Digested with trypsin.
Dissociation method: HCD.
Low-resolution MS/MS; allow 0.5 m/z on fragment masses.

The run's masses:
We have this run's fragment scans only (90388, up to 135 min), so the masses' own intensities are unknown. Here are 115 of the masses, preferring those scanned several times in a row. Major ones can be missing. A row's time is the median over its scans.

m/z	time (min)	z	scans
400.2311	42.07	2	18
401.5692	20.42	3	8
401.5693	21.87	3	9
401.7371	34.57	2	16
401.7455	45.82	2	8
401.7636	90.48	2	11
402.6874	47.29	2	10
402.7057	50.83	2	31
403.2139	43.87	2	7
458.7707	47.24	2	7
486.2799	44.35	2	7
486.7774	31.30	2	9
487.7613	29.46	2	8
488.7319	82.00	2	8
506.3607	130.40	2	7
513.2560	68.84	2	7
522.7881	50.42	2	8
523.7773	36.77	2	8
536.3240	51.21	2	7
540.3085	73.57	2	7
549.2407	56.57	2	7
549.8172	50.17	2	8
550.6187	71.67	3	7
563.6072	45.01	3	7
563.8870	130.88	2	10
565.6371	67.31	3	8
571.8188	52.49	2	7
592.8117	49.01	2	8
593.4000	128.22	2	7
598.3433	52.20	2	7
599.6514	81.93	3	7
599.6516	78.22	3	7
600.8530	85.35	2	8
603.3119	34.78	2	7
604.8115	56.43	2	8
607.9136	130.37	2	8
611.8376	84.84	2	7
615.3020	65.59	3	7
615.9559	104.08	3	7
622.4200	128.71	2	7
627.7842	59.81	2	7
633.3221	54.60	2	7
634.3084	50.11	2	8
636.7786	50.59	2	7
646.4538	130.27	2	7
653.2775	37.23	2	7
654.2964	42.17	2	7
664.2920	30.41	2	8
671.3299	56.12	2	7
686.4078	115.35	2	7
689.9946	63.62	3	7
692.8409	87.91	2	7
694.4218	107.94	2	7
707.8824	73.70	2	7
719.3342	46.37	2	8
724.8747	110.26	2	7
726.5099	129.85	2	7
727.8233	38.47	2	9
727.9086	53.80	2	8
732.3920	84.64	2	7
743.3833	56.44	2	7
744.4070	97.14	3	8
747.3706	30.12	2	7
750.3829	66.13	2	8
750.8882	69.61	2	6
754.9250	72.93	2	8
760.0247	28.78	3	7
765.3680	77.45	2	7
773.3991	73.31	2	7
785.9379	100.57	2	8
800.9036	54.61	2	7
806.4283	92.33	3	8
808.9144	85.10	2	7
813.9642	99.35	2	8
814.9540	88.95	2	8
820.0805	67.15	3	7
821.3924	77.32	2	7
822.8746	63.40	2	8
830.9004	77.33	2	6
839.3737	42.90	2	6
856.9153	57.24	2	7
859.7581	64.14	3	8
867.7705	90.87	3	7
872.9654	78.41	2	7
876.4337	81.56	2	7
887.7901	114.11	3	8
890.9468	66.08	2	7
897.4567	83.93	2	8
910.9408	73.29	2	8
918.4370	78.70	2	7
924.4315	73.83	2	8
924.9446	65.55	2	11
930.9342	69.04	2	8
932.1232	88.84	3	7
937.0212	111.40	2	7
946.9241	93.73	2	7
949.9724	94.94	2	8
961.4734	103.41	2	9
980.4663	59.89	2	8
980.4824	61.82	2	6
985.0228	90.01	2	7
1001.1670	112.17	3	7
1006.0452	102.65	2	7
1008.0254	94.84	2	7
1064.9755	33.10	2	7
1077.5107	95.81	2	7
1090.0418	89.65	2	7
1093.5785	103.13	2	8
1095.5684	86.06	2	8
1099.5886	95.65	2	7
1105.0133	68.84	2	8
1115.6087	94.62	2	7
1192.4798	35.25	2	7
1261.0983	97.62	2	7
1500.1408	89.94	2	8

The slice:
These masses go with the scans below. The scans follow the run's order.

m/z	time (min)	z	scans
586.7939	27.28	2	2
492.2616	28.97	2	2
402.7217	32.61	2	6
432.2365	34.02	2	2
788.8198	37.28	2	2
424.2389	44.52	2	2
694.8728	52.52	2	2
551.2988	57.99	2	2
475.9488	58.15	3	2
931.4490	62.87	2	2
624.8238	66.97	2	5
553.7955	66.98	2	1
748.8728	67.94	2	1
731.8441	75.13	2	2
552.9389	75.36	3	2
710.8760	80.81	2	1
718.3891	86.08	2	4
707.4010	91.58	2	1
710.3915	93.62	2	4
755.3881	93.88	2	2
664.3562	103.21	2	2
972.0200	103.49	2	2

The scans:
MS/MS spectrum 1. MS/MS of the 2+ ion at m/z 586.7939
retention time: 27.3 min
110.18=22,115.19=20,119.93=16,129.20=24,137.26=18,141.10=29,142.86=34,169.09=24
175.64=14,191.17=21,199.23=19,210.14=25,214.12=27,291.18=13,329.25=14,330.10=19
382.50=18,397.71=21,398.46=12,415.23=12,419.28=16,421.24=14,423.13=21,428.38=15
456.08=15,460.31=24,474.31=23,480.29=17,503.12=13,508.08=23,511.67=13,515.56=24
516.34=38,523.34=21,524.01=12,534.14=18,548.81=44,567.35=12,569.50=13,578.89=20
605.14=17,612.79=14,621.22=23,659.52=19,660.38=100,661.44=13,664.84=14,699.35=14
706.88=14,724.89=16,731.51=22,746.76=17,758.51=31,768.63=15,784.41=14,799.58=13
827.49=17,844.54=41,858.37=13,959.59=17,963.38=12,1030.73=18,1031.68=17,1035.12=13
Matched peaks: 523.34 = y4; 660.38 = y5; 731.51 = y6; 844.54 = y7; 959.59 = y8; 480.29 = y8(2+); 214.12 = b3; 329.25 = b4; 827.49 = y7-17; 115.19 = a2; 110.18 = immonium H; 661.44 = y5 M+1
Rank 1: AAADLAHQGYR
ID confidence: very high, 99%

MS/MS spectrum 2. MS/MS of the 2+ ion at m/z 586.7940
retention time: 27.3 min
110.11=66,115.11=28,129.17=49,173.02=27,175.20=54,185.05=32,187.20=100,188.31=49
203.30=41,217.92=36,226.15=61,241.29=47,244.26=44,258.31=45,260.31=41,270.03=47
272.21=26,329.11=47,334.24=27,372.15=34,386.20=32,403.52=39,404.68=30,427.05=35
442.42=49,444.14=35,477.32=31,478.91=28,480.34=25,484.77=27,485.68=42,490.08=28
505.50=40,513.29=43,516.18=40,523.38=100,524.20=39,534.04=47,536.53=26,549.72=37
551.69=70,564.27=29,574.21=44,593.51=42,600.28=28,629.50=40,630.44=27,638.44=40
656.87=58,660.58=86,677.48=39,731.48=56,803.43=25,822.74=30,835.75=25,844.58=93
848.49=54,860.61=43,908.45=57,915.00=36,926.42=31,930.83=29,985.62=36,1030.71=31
Same precursor as scan 1 and at about the same time. The peaks in common include that scan's b4, y4, y5, y6, y7 and y8(2+).
Matched peaks: 175.20 = y1; 523.38 = y4; 660.58 = y5; 731.48 = y6; 844.58 = y7; 480.34 = y8(2+); 1030.71 = y9; 329.11 = b4; 442.42 = b5; 513.29 = b6; 835.75 = b9; 115.11 = a2; 110.11 = immonium H; 524.20 = y4 M+1
Rank 1: AAADLAHQGYR
ID confidence: very high, 99%

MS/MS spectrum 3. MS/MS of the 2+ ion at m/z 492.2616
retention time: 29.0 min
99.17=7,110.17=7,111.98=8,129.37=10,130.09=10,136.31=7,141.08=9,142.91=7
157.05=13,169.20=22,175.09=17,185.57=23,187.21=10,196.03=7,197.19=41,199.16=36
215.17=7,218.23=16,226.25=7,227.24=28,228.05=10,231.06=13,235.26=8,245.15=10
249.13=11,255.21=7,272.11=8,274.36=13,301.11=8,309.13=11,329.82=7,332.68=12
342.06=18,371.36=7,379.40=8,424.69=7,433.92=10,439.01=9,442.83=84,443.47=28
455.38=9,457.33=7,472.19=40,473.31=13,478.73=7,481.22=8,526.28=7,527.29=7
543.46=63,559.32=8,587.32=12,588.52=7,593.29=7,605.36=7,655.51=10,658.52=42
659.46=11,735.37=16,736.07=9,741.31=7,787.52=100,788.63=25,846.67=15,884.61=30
Matched peaks: 175.09 = y1; 274.36 = y2; 472.19 = y4; 543.46 = y5; 658.52 = y6; 329.82 = y6(2+); 787.52 = y7; 884.61 = y8; 442.83 = y8(2+); 197.19 = b2; 455.38 = y4-17; 526.28 = y5-17; 169.20 = a2; 473.31 = y4 M+1; 659.46 = y6 M+1; 788.63 = y7 M+1
Rank 1: VPEDAPTVR
ID confidence: very high, 99%

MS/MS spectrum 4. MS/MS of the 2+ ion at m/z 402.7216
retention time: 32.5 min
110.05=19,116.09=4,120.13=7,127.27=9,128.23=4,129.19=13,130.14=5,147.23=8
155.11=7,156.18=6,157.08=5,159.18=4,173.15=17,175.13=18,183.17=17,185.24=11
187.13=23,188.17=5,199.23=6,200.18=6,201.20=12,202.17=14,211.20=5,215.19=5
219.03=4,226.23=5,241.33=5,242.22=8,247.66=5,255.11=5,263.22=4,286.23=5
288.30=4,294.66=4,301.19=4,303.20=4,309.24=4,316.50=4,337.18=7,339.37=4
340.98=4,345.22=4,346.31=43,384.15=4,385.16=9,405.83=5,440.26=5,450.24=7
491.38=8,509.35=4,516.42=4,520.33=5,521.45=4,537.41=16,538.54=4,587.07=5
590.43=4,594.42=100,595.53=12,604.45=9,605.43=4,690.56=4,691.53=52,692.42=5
Matched peaks: 175.13 = y1; 303.20 = y2; 450.24 = y3; 537.41 = y4; 594.42 = y5; 691.53 = y6; 346.31 = y6(2+); 211.20 = b2; 286.23 = y2-17; 520.33 = y4-17; 183.17 = a2; 120.13 = immonium F; 538.54 = y4 M+1; 595.53 = y5 M+1; 692.42 = y6 M+1
Rank 1: IPGSFQR
ID confidence: very high, 99%

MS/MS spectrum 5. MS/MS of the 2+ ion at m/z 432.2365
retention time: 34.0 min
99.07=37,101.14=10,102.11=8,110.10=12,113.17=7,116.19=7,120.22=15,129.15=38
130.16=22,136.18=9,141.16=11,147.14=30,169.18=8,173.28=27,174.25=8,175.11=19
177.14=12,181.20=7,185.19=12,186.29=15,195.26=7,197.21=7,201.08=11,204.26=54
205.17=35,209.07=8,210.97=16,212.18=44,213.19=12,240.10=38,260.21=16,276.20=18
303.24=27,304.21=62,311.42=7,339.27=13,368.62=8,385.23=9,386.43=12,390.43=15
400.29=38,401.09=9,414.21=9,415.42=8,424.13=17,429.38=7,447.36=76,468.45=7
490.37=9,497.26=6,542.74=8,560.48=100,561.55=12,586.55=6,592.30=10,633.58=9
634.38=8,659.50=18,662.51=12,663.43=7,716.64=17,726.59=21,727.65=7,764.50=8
Matched peaks: 147.14 = y1; 204.26 = y2; 303.24 = y3; 390.43 = y4; 447.36 = y5; 560.48 = y6; 659.50 = y7; 716.64 = y8; 304.21 = b3; 129.15 = y1-18; 186.29 = y2-18; 429.38 = y5-18; 120.22 = a1; 177.14 = a2; 276.20 = a3; 561.55 = y6 M+1
Rank 1: M(+15.99)GVLGSVGK
ID confidence: very high, 99%

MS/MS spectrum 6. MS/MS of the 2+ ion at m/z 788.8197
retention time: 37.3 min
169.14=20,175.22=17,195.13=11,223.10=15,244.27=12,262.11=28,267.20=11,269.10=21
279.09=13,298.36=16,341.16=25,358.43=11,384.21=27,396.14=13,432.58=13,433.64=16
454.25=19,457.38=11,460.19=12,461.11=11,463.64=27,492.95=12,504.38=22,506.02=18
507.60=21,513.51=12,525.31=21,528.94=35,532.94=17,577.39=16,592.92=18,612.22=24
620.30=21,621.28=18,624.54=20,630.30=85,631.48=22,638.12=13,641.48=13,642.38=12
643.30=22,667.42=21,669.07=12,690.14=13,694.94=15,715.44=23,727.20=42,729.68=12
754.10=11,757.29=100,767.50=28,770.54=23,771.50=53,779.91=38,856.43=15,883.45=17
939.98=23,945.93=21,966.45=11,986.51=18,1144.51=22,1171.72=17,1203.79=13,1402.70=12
Matched peaks: 175.22 = y1; 630.30 = y6; 767.50 = y7; 384.21 = y7(2+); 1144.51 = y10; 690.14 = y12(2+); 1402.70 = b13; 612.22 = y6-18; 269.10 = b3-17; 779.91 = p-18(2+); 631.48 = y6 M+1
Rank 1: (-17.03)-QSSM(+15.99)FDDHPASAER
ID confidence: very high, 98%

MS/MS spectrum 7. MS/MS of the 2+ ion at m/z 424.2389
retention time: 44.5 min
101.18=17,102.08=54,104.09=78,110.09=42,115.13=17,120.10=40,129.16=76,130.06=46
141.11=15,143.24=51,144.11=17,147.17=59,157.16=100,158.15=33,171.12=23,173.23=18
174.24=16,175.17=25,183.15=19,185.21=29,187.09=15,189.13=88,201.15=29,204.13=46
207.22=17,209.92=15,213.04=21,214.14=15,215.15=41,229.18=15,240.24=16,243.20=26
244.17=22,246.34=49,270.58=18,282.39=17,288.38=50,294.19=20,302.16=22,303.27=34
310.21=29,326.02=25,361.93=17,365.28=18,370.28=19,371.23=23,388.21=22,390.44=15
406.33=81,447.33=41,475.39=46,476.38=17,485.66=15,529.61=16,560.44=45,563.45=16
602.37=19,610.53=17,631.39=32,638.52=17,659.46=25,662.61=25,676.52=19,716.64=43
Against scan 5, the neutral mass is about 16.00 Da lighter. Recurring here: that scan's y1, y2, y3, y4, y5, y6, y7 and y8.
Matched peaks: 147.17 = y1; 204.13 = y2; 303.27 = y3; 390.44 = y4; 447.33 = y5; 560.44 = y6; 659.46 = y7; 716.64 = y8; 189.13 = b2; 129.16 = y1-18; 171.12 = b2-18
Rank 1: MGVLGSVGK
ID confidence: very high, 99%

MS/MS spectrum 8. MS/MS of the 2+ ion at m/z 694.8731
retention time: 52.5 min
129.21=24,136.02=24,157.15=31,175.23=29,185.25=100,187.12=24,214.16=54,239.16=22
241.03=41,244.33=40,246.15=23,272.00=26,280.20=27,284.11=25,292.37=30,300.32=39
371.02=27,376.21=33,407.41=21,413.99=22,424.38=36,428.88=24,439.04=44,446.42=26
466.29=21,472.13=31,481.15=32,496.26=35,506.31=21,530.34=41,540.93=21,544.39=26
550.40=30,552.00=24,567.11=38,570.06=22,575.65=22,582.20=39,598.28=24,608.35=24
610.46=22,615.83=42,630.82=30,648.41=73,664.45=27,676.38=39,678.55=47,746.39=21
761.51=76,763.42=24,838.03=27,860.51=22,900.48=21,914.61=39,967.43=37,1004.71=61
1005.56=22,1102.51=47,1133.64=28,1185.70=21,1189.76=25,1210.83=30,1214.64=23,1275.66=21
Matched peaks: 175.23 = y1; 246.15 = y2; 648.41 = y6; 761.51 = y7; 860.51 = y8; 1004.71 = y10; 1133.64 = y11; 1275.66 = y13; 185.25 = b2; 1214.64 = b13; 424.38 = b5-18; 610.46 = b7-18; 157.15 = a2 or y1-18; 1005.56 = y10 M+1
Rank 1: LAAEGSVLTETAAR
ID confidence: very high, 99%

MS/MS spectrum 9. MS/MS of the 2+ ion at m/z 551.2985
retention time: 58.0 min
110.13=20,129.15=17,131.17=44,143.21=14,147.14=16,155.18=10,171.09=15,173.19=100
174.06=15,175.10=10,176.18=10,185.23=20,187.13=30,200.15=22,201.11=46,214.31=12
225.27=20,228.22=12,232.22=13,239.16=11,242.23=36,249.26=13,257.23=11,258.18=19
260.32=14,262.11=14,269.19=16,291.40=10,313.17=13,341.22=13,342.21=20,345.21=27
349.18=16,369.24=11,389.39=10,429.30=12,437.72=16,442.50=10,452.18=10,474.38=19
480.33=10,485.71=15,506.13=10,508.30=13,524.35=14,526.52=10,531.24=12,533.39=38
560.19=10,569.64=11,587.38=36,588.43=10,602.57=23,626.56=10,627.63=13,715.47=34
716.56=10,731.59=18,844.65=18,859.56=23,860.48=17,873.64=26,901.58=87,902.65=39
Matched peaks: 232.22 = y2; 345.21 = y3; 474.38 = y4; 587.38 = y5; 715.47 = y6; 844.65 = y7; 901.58 = y8; 201.11 = b2; 258.18 = b3; 369.24 = b4-18; 173.19 = a2; 588.43 = y5 M+1; 716.56 = y6 M+1; 902.65 = y8 M+1
Rank 1: SLGEQLEIGR
ID confidence: very high, 99%

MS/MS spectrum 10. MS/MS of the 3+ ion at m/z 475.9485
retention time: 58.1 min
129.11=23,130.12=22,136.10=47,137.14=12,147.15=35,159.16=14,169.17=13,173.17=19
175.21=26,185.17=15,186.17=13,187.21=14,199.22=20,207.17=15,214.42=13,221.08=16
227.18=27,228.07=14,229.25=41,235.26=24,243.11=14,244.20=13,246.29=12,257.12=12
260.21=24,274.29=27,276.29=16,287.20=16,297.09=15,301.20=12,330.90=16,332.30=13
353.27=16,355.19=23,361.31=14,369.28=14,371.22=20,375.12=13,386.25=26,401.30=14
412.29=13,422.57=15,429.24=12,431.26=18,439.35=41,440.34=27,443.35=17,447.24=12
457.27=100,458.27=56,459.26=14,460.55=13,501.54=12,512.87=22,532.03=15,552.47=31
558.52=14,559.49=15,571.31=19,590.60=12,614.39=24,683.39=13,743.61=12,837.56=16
Matched peaks: 147.15 = y1; 260.21 = y2; 614.39 = y5; 287.20 = b3; 386.25 = b4; 457.27 = b5; 229.25 = b5(2+); 683.39 = b7; 129.11 = y1-18; 439.35 = b5-18
Rank 1: KGTVAPEELQLIK
ID confidence: very high, 99%

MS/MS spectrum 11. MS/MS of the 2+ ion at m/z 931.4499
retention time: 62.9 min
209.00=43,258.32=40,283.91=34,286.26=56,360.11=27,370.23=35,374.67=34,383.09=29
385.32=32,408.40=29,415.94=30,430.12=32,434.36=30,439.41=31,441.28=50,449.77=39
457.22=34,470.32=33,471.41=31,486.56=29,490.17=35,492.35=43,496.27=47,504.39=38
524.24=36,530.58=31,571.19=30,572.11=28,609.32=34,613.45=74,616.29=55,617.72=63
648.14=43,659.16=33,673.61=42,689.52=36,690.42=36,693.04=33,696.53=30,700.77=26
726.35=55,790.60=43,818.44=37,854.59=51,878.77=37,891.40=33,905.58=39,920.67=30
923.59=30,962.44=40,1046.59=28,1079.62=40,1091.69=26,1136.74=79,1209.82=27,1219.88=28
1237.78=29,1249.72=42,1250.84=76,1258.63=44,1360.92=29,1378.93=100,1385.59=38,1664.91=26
Matched peaks: 504.39 = y4; 689.52 = y6; 790.60 = y7; 905.58 = y8; 1079.62 = y10; 1136.74 = y11; 1249.72 = y12; 1378.93 = y13; 385.32 = b3; 613.45 = b5
Rank 1: TPWVELGSSDTANTQQK
ID confidence: very high, 99%

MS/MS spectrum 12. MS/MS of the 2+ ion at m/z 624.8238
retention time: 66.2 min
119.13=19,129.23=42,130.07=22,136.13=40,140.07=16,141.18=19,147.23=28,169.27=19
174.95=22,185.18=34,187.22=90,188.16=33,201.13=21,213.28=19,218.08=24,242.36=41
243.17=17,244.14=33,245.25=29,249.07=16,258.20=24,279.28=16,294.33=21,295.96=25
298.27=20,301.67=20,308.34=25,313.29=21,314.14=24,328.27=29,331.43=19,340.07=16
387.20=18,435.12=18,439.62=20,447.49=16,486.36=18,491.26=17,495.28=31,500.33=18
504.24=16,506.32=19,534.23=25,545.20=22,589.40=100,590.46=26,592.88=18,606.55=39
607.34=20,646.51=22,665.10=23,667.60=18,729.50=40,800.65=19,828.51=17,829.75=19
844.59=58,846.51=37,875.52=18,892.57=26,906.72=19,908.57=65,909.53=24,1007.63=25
Matched peaks: 589.40 = y5; 908.57 = y8; 1007.63 = y9; 129.23 = b2; 242.36 = b3; 313.29 = a4; 495.28 = b6-18 or y9-18(2+); 590.46 = y5 M+1; 909.53 = y8 M+1
Rank 1: AGLVDGM(+15.99)PGFIR
ID confidence: moderate, 70%

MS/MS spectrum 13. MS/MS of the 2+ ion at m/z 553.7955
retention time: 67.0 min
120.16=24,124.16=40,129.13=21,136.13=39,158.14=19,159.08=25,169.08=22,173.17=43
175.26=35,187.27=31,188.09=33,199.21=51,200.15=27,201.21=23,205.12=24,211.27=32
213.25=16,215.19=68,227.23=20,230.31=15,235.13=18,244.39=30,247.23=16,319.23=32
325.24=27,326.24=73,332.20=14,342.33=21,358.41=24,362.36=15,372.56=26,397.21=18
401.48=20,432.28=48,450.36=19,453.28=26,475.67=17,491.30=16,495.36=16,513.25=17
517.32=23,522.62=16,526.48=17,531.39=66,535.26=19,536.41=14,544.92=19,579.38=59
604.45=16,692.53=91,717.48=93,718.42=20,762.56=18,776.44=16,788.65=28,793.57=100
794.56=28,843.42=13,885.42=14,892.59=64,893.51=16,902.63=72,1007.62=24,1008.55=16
Matched peaks: 175.26 = y1; 450.36 = y3; 579.38 = y4; 692.53 = y5; 793.57 = y6; 892.59 = y7; 1007.62 = y8; 215.19 = b2; 432.28 = y3-18; 187.27 = a2; 544.92 = p-18(2+); 120.16 = immonium F; 794.56 = y6 M+1; 893.51 = y7 M+1; 1008.55 = y8 M+1
Rank 1: VDVTLEQFR
ID confidence: very high, 99%

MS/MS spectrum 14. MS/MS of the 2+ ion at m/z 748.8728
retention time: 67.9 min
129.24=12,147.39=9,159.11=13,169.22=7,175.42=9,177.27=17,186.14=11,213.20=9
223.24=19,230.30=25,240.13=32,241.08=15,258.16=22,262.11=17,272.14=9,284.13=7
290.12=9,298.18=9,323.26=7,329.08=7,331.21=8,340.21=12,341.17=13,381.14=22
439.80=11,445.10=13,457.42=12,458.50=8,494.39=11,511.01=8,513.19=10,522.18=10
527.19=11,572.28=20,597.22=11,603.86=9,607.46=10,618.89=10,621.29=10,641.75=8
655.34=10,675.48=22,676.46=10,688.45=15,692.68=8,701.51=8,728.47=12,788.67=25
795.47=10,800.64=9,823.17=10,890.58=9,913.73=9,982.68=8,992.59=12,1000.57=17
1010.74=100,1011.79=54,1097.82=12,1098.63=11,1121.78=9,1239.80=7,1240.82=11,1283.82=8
Matched peaks: 572.28 = y4; 800.64 = y6; 913.73 = y7; 457.42 = y7(2+); 1010.74 = y8; 1239.80 = y10; 258.16 = b2; 992.59 = y8-18; 240.13 = b2-18; 341.17 = b3-18; 230.30 = a2; 331.21 = a3; 1011.79 = y8 M+1
Rank 1: EQTQPLIDYYAR
ID confidence: very high, 99%

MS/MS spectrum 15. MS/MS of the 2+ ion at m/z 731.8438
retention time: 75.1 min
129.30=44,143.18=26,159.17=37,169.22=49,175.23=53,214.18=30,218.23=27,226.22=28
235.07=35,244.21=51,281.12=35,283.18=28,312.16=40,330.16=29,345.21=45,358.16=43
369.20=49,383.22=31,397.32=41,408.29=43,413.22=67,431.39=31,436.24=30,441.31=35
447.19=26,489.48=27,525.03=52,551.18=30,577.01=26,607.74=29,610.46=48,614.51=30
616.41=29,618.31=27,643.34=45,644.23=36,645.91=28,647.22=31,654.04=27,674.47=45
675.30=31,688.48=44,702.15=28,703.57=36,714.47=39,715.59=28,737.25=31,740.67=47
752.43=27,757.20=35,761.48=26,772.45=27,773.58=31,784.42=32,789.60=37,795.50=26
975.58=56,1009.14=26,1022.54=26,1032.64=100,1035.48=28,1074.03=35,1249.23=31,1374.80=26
Matched peaks: 175.23 = y1; 674.47 = y6; 789.60 = y7; 975.58 = y8; 1032.64 = y9; 330.16 = b3; 431.39 = b4; 772.45 = y7-17; 312.16 = b3-18; 413.22 = b4-18; 159.17 = immonium W
Rank 1: VDDTGWDGSELIR
ID confidence: very high, 99%

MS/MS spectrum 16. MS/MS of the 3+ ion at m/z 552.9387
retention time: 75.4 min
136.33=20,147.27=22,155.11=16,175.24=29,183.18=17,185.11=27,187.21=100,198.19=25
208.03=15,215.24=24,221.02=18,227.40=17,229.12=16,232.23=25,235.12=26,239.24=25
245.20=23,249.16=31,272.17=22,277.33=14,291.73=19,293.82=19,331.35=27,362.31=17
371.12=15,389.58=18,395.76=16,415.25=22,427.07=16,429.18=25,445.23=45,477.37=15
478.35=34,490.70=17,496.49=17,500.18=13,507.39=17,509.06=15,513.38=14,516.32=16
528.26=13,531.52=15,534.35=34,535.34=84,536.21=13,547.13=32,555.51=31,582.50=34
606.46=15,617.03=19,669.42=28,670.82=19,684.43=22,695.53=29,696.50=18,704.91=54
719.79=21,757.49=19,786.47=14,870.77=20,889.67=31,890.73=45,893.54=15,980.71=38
Matched peaks: 175.24 = y1; 445.23 = y4; 582.50 = y5; 695.53 = y6; 980.71 = y9; 704.91 = y13(2+); 249.16 = b2
Rank 1: M(+15.99)TADELDAVLHAAQR
ID confidence: very high, 99%

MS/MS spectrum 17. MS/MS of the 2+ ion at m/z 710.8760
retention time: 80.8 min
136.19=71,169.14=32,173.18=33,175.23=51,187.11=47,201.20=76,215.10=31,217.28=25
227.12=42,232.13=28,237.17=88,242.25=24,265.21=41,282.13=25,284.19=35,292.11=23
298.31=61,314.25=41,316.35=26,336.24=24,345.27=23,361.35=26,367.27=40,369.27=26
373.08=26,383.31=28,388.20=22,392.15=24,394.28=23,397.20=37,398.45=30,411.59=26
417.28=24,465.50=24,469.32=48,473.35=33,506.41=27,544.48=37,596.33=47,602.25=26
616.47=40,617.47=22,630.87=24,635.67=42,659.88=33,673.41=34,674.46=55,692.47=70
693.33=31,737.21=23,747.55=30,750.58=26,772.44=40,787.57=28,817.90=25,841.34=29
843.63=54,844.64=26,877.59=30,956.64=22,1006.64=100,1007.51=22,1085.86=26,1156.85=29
Matched peaks: 175.23 = y1; 345.27 = y3; 473.35 = y5; 544.48 = y6; 772.44 = y8; 843.63 = y9; 956.64 = y10; 1156.85 = y12; 265.21 = b2; 336.24 = b3; 877.59 = b8; 237.17 = a2; 136.19 = immonium Y; 844.64 = y9 M+1
Rank 1: TYAELAEVAGAAVR
ID confidence: very high, 99%

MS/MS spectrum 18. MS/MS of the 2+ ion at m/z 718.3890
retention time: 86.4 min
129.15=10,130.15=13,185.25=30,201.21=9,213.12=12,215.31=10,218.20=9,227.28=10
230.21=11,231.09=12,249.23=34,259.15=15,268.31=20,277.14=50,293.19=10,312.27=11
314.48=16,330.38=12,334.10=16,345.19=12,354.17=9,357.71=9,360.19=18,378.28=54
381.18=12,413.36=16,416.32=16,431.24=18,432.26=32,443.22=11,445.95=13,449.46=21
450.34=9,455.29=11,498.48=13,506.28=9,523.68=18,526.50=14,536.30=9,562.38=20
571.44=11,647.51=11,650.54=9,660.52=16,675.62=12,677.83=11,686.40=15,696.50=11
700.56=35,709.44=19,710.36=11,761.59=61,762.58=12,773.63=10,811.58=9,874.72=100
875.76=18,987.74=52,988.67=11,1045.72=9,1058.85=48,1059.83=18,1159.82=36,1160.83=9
Matched peaks: 218.20 = y2; 432.26 = y4; 660.52 = y6; 761.59 = y7; 874.72 = y8; 987.74 = y9; 1058.85 = y10; 1159.82 = y11; 277.14 = b2; 378.28 = b3; 562.38 = b5; 129.15 = y1-18; 201.21 = y2-17; 259.15 = b2-18; 360.19 = b3-18; 431.24 = b4-18; 249.23 = a2; 647.51 = a6; 709.44 = p-18(2+); 762.58 = y7 M+1; 875.76 = y8 M+1; 988.67 = y9 M+1; 1059.83 = y10 M+1; 1160.83 = y11 M+1
Rank 1: M(+15.99)ETALLTLDTLAK
ID confidence: very high, 99%

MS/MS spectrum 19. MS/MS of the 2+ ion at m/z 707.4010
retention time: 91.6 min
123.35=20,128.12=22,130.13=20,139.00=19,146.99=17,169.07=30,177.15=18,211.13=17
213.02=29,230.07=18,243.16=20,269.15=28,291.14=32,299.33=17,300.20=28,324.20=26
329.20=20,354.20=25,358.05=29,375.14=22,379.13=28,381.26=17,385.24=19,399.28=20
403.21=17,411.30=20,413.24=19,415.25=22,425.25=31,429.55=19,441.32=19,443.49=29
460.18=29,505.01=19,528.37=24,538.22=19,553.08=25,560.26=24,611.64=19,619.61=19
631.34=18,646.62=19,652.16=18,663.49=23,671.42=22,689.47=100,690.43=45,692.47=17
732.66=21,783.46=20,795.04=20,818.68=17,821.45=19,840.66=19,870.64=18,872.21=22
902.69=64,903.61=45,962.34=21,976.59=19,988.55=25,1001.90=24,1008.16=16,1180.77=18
Matched peaks: 403.21 = y3; 732.66 = y6; 902.69 = y8; 1001.90 = y9; 300.20 = b3; 413.24 = b4; 903.61 = y8 M+1
Rank 1: IGEIVGLSELEVR
ID confidence: high, 90%

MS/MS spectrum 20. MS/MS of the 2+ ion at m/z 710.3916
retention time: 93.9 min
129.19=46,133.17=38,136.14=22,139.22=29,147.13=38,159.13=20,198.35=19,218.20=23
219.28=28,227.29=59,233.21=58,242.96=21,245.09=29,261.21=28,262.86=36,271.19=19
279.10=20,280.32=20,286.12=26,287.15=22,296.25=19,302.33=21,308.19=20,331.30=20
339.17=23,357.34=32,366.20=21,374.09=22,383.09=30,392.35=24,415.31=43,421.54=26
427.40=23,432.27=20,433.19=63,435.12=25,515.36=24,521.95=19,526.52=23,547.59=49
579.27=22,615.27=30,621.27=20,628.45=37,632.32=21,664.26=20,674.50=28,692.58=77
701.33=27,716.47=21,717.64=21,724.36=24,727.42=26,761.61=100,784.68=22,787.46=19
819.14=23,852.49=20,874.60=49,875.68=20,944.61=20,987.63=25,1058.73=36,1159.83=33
Against scan 18, the neutral mass is about 15.99 Da lighter. Recurring here: that scan's y2, y4, y7, y8, y9, y10 and y11. Moved by the same mass: that scan's b2 to 261.21.
Matched peaks: 147.13 = y1; 218.20 = y2; 331.30 = y3; 432.27 = y4; 547.59 = y5; 761.61 = y7; 874.60 = y8; 987.63 = y9; 1058.73 = y10; 1159.83 = y11; 261.21 = b2; 433.19 = b4; 129.19 = y1-18; 415.31 = b4-18; 233.21 = a2; 701.33 = p-18(2+); 875.68 = y8 M+1
Rank 1: METALLTLDTLAK
ID confidence: very high, 99%

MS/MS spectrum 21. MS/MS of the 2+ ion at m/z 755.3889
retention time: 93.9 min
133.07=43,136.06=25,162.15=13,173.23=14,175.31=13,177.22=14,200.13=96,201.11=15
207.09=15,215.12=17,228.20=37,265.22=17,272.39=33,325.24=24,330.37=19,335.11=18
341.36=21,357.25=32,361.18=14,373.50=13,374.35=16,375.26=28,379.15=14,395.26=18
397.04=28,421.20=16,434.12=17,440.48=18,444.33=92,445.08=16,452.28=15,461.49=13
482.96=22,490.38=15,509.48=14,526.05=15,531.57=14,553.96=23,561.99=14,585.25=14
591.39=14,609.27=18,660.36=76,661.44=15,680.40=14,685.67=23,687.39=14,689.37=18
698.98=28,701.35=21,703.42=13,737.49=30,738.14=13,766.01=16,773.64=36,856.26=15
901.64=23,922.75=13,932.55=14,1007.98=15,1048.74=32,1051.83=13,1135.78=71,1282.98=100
Matched peaks: 175.31 = y1; 272.39 = y2; 444.33 = y4; 660.36 = y6; 773.64 = y7; 901.64 = y8; 1048.74 = y9; 1135.78 = y10; 1282.98 = y11; 228.20 = b2; 375.26 = b3; 609.27 = b5; 737.49 = b6; 325.24 = y3-18; 357.25 = b3-18; 591.39 = b5-18; 200.13 = a2; 661.44 = y6 M+1
Rank 1: NLFSFQLTDTAPR
ID confidence: very high, 99%

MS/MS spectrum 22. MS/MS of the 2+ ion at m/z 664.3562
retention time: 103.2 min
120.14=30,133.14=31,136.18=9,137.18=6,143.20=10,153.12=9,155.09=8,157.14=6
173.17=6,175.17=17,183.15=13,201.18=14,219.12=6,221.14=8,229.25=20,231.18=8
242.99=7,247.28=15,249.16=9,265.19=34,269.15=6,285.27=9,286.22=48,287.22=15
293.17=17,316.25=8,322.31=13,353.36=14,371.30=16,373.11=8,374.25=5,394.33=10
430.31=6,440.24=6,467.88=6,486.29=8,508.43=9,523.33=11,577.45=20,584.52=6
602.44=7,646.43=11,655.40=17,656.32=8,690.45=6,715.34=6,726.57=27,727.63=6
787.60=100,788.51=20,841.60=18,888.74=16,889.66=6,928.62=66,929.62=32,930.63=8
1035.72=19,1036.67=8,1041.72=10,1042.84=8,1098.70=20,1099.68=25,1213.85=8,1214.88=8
Matched peaks: 175.17 = y1; 430.31 = y4; 577.45 = y5; 690.45 = y6; 787.60 = y7; 394.33 = y7(2+); 888.74 = y8; 1035.72 = y9; 293.17 = b2; 440.24 = b3; 157.14 = y1-18; 229.25 = y2-17; 523.33 = b4-18; 265.19 = a2; 655.40 = p-18(2+); 120.14 = immonium F; 136.18 = immonium Y; 788.51 = y7 M+1; 889.66 = y8 M+1; 1036.67 = y9 M+1
Rank 1: EYFTPIFALAR
ID confidence: very high, 99%

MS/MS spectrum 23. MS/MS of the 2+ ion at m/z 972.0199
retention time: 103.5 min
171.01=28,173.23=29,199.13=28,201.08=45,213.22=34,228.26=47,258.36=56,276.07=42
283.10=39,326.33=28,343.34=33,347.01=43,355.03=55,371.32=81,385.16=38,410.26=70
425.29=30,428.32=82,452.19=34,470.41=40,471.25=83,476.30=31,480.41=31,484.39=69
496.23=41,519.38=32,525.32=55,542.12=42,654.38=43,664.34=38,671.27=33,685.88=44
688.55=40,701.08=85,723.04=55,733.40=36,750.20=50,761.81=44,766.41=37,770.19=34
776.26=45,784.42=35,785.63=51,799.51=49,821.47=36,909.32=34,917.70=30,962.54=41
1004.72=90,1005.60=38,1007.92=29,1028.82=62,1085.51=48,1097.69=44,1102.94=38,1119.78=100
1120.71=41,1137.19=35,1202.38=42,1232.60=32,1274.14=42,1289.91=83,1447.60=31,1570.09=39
Matched peaks: 476.30 = y4; 733.40 = y7; 1004.72 = y10; 1119.78 = y11; 1232.60 = y12; 1289.91 = y13; 258.36 = b3; 371.32 = b4; 484.39 = b5; 654.38 = b7; 1005.60 = y10 M+1; 1120.71 = y11 M+1
Rank 1: AADIIGIGIN(+0.98)GVDAVSELSK
ID confidence: high, 90%

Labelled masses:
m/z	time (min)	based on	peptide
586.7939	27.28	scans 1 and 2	AAADLAHQGYR
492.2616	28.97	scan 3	VPEDAPTVR
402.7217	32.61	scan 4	IPGSFQR
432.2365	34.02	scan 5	M(+15.99)GVLGSVGK
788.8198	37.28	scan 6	(-17.03)-QSSM(+15.99)FDDHPASAER
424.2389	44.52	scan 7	MGVLGSVGK
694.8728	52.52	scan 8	LAAEGSVLTETAAR
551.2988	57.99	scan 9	SLGEQLEIGR
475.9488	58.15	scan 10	KGTVAPEELQLIK
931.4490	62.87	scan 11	TPWVELGSSDTANTQQK
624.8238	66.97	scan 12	AGLVDGM(+15.99)PGFIR (uncertain)
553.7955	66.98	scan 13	VDVTLEQFR
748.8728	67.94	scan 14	EQTQPLIDYYAR
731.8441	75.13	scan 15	VDDTGWDGSELIR
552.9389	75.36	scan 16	M(+15.99)TADELDAVLHAAQR
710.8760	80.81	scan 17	TYAELAEVAGAAVR
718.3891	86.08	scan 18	M(+15.99)ETALLTLDTLAK
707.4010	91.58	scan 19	IGEIVGLSELEVR
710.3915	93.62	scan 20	METALLTLDTLAK
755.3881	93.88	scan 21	NLFSFQLTDTAPR
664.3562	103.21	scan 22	EYFTPIFALAR
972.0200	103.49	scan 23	AADIIGIGIN(+0.98)GVDAVSELSK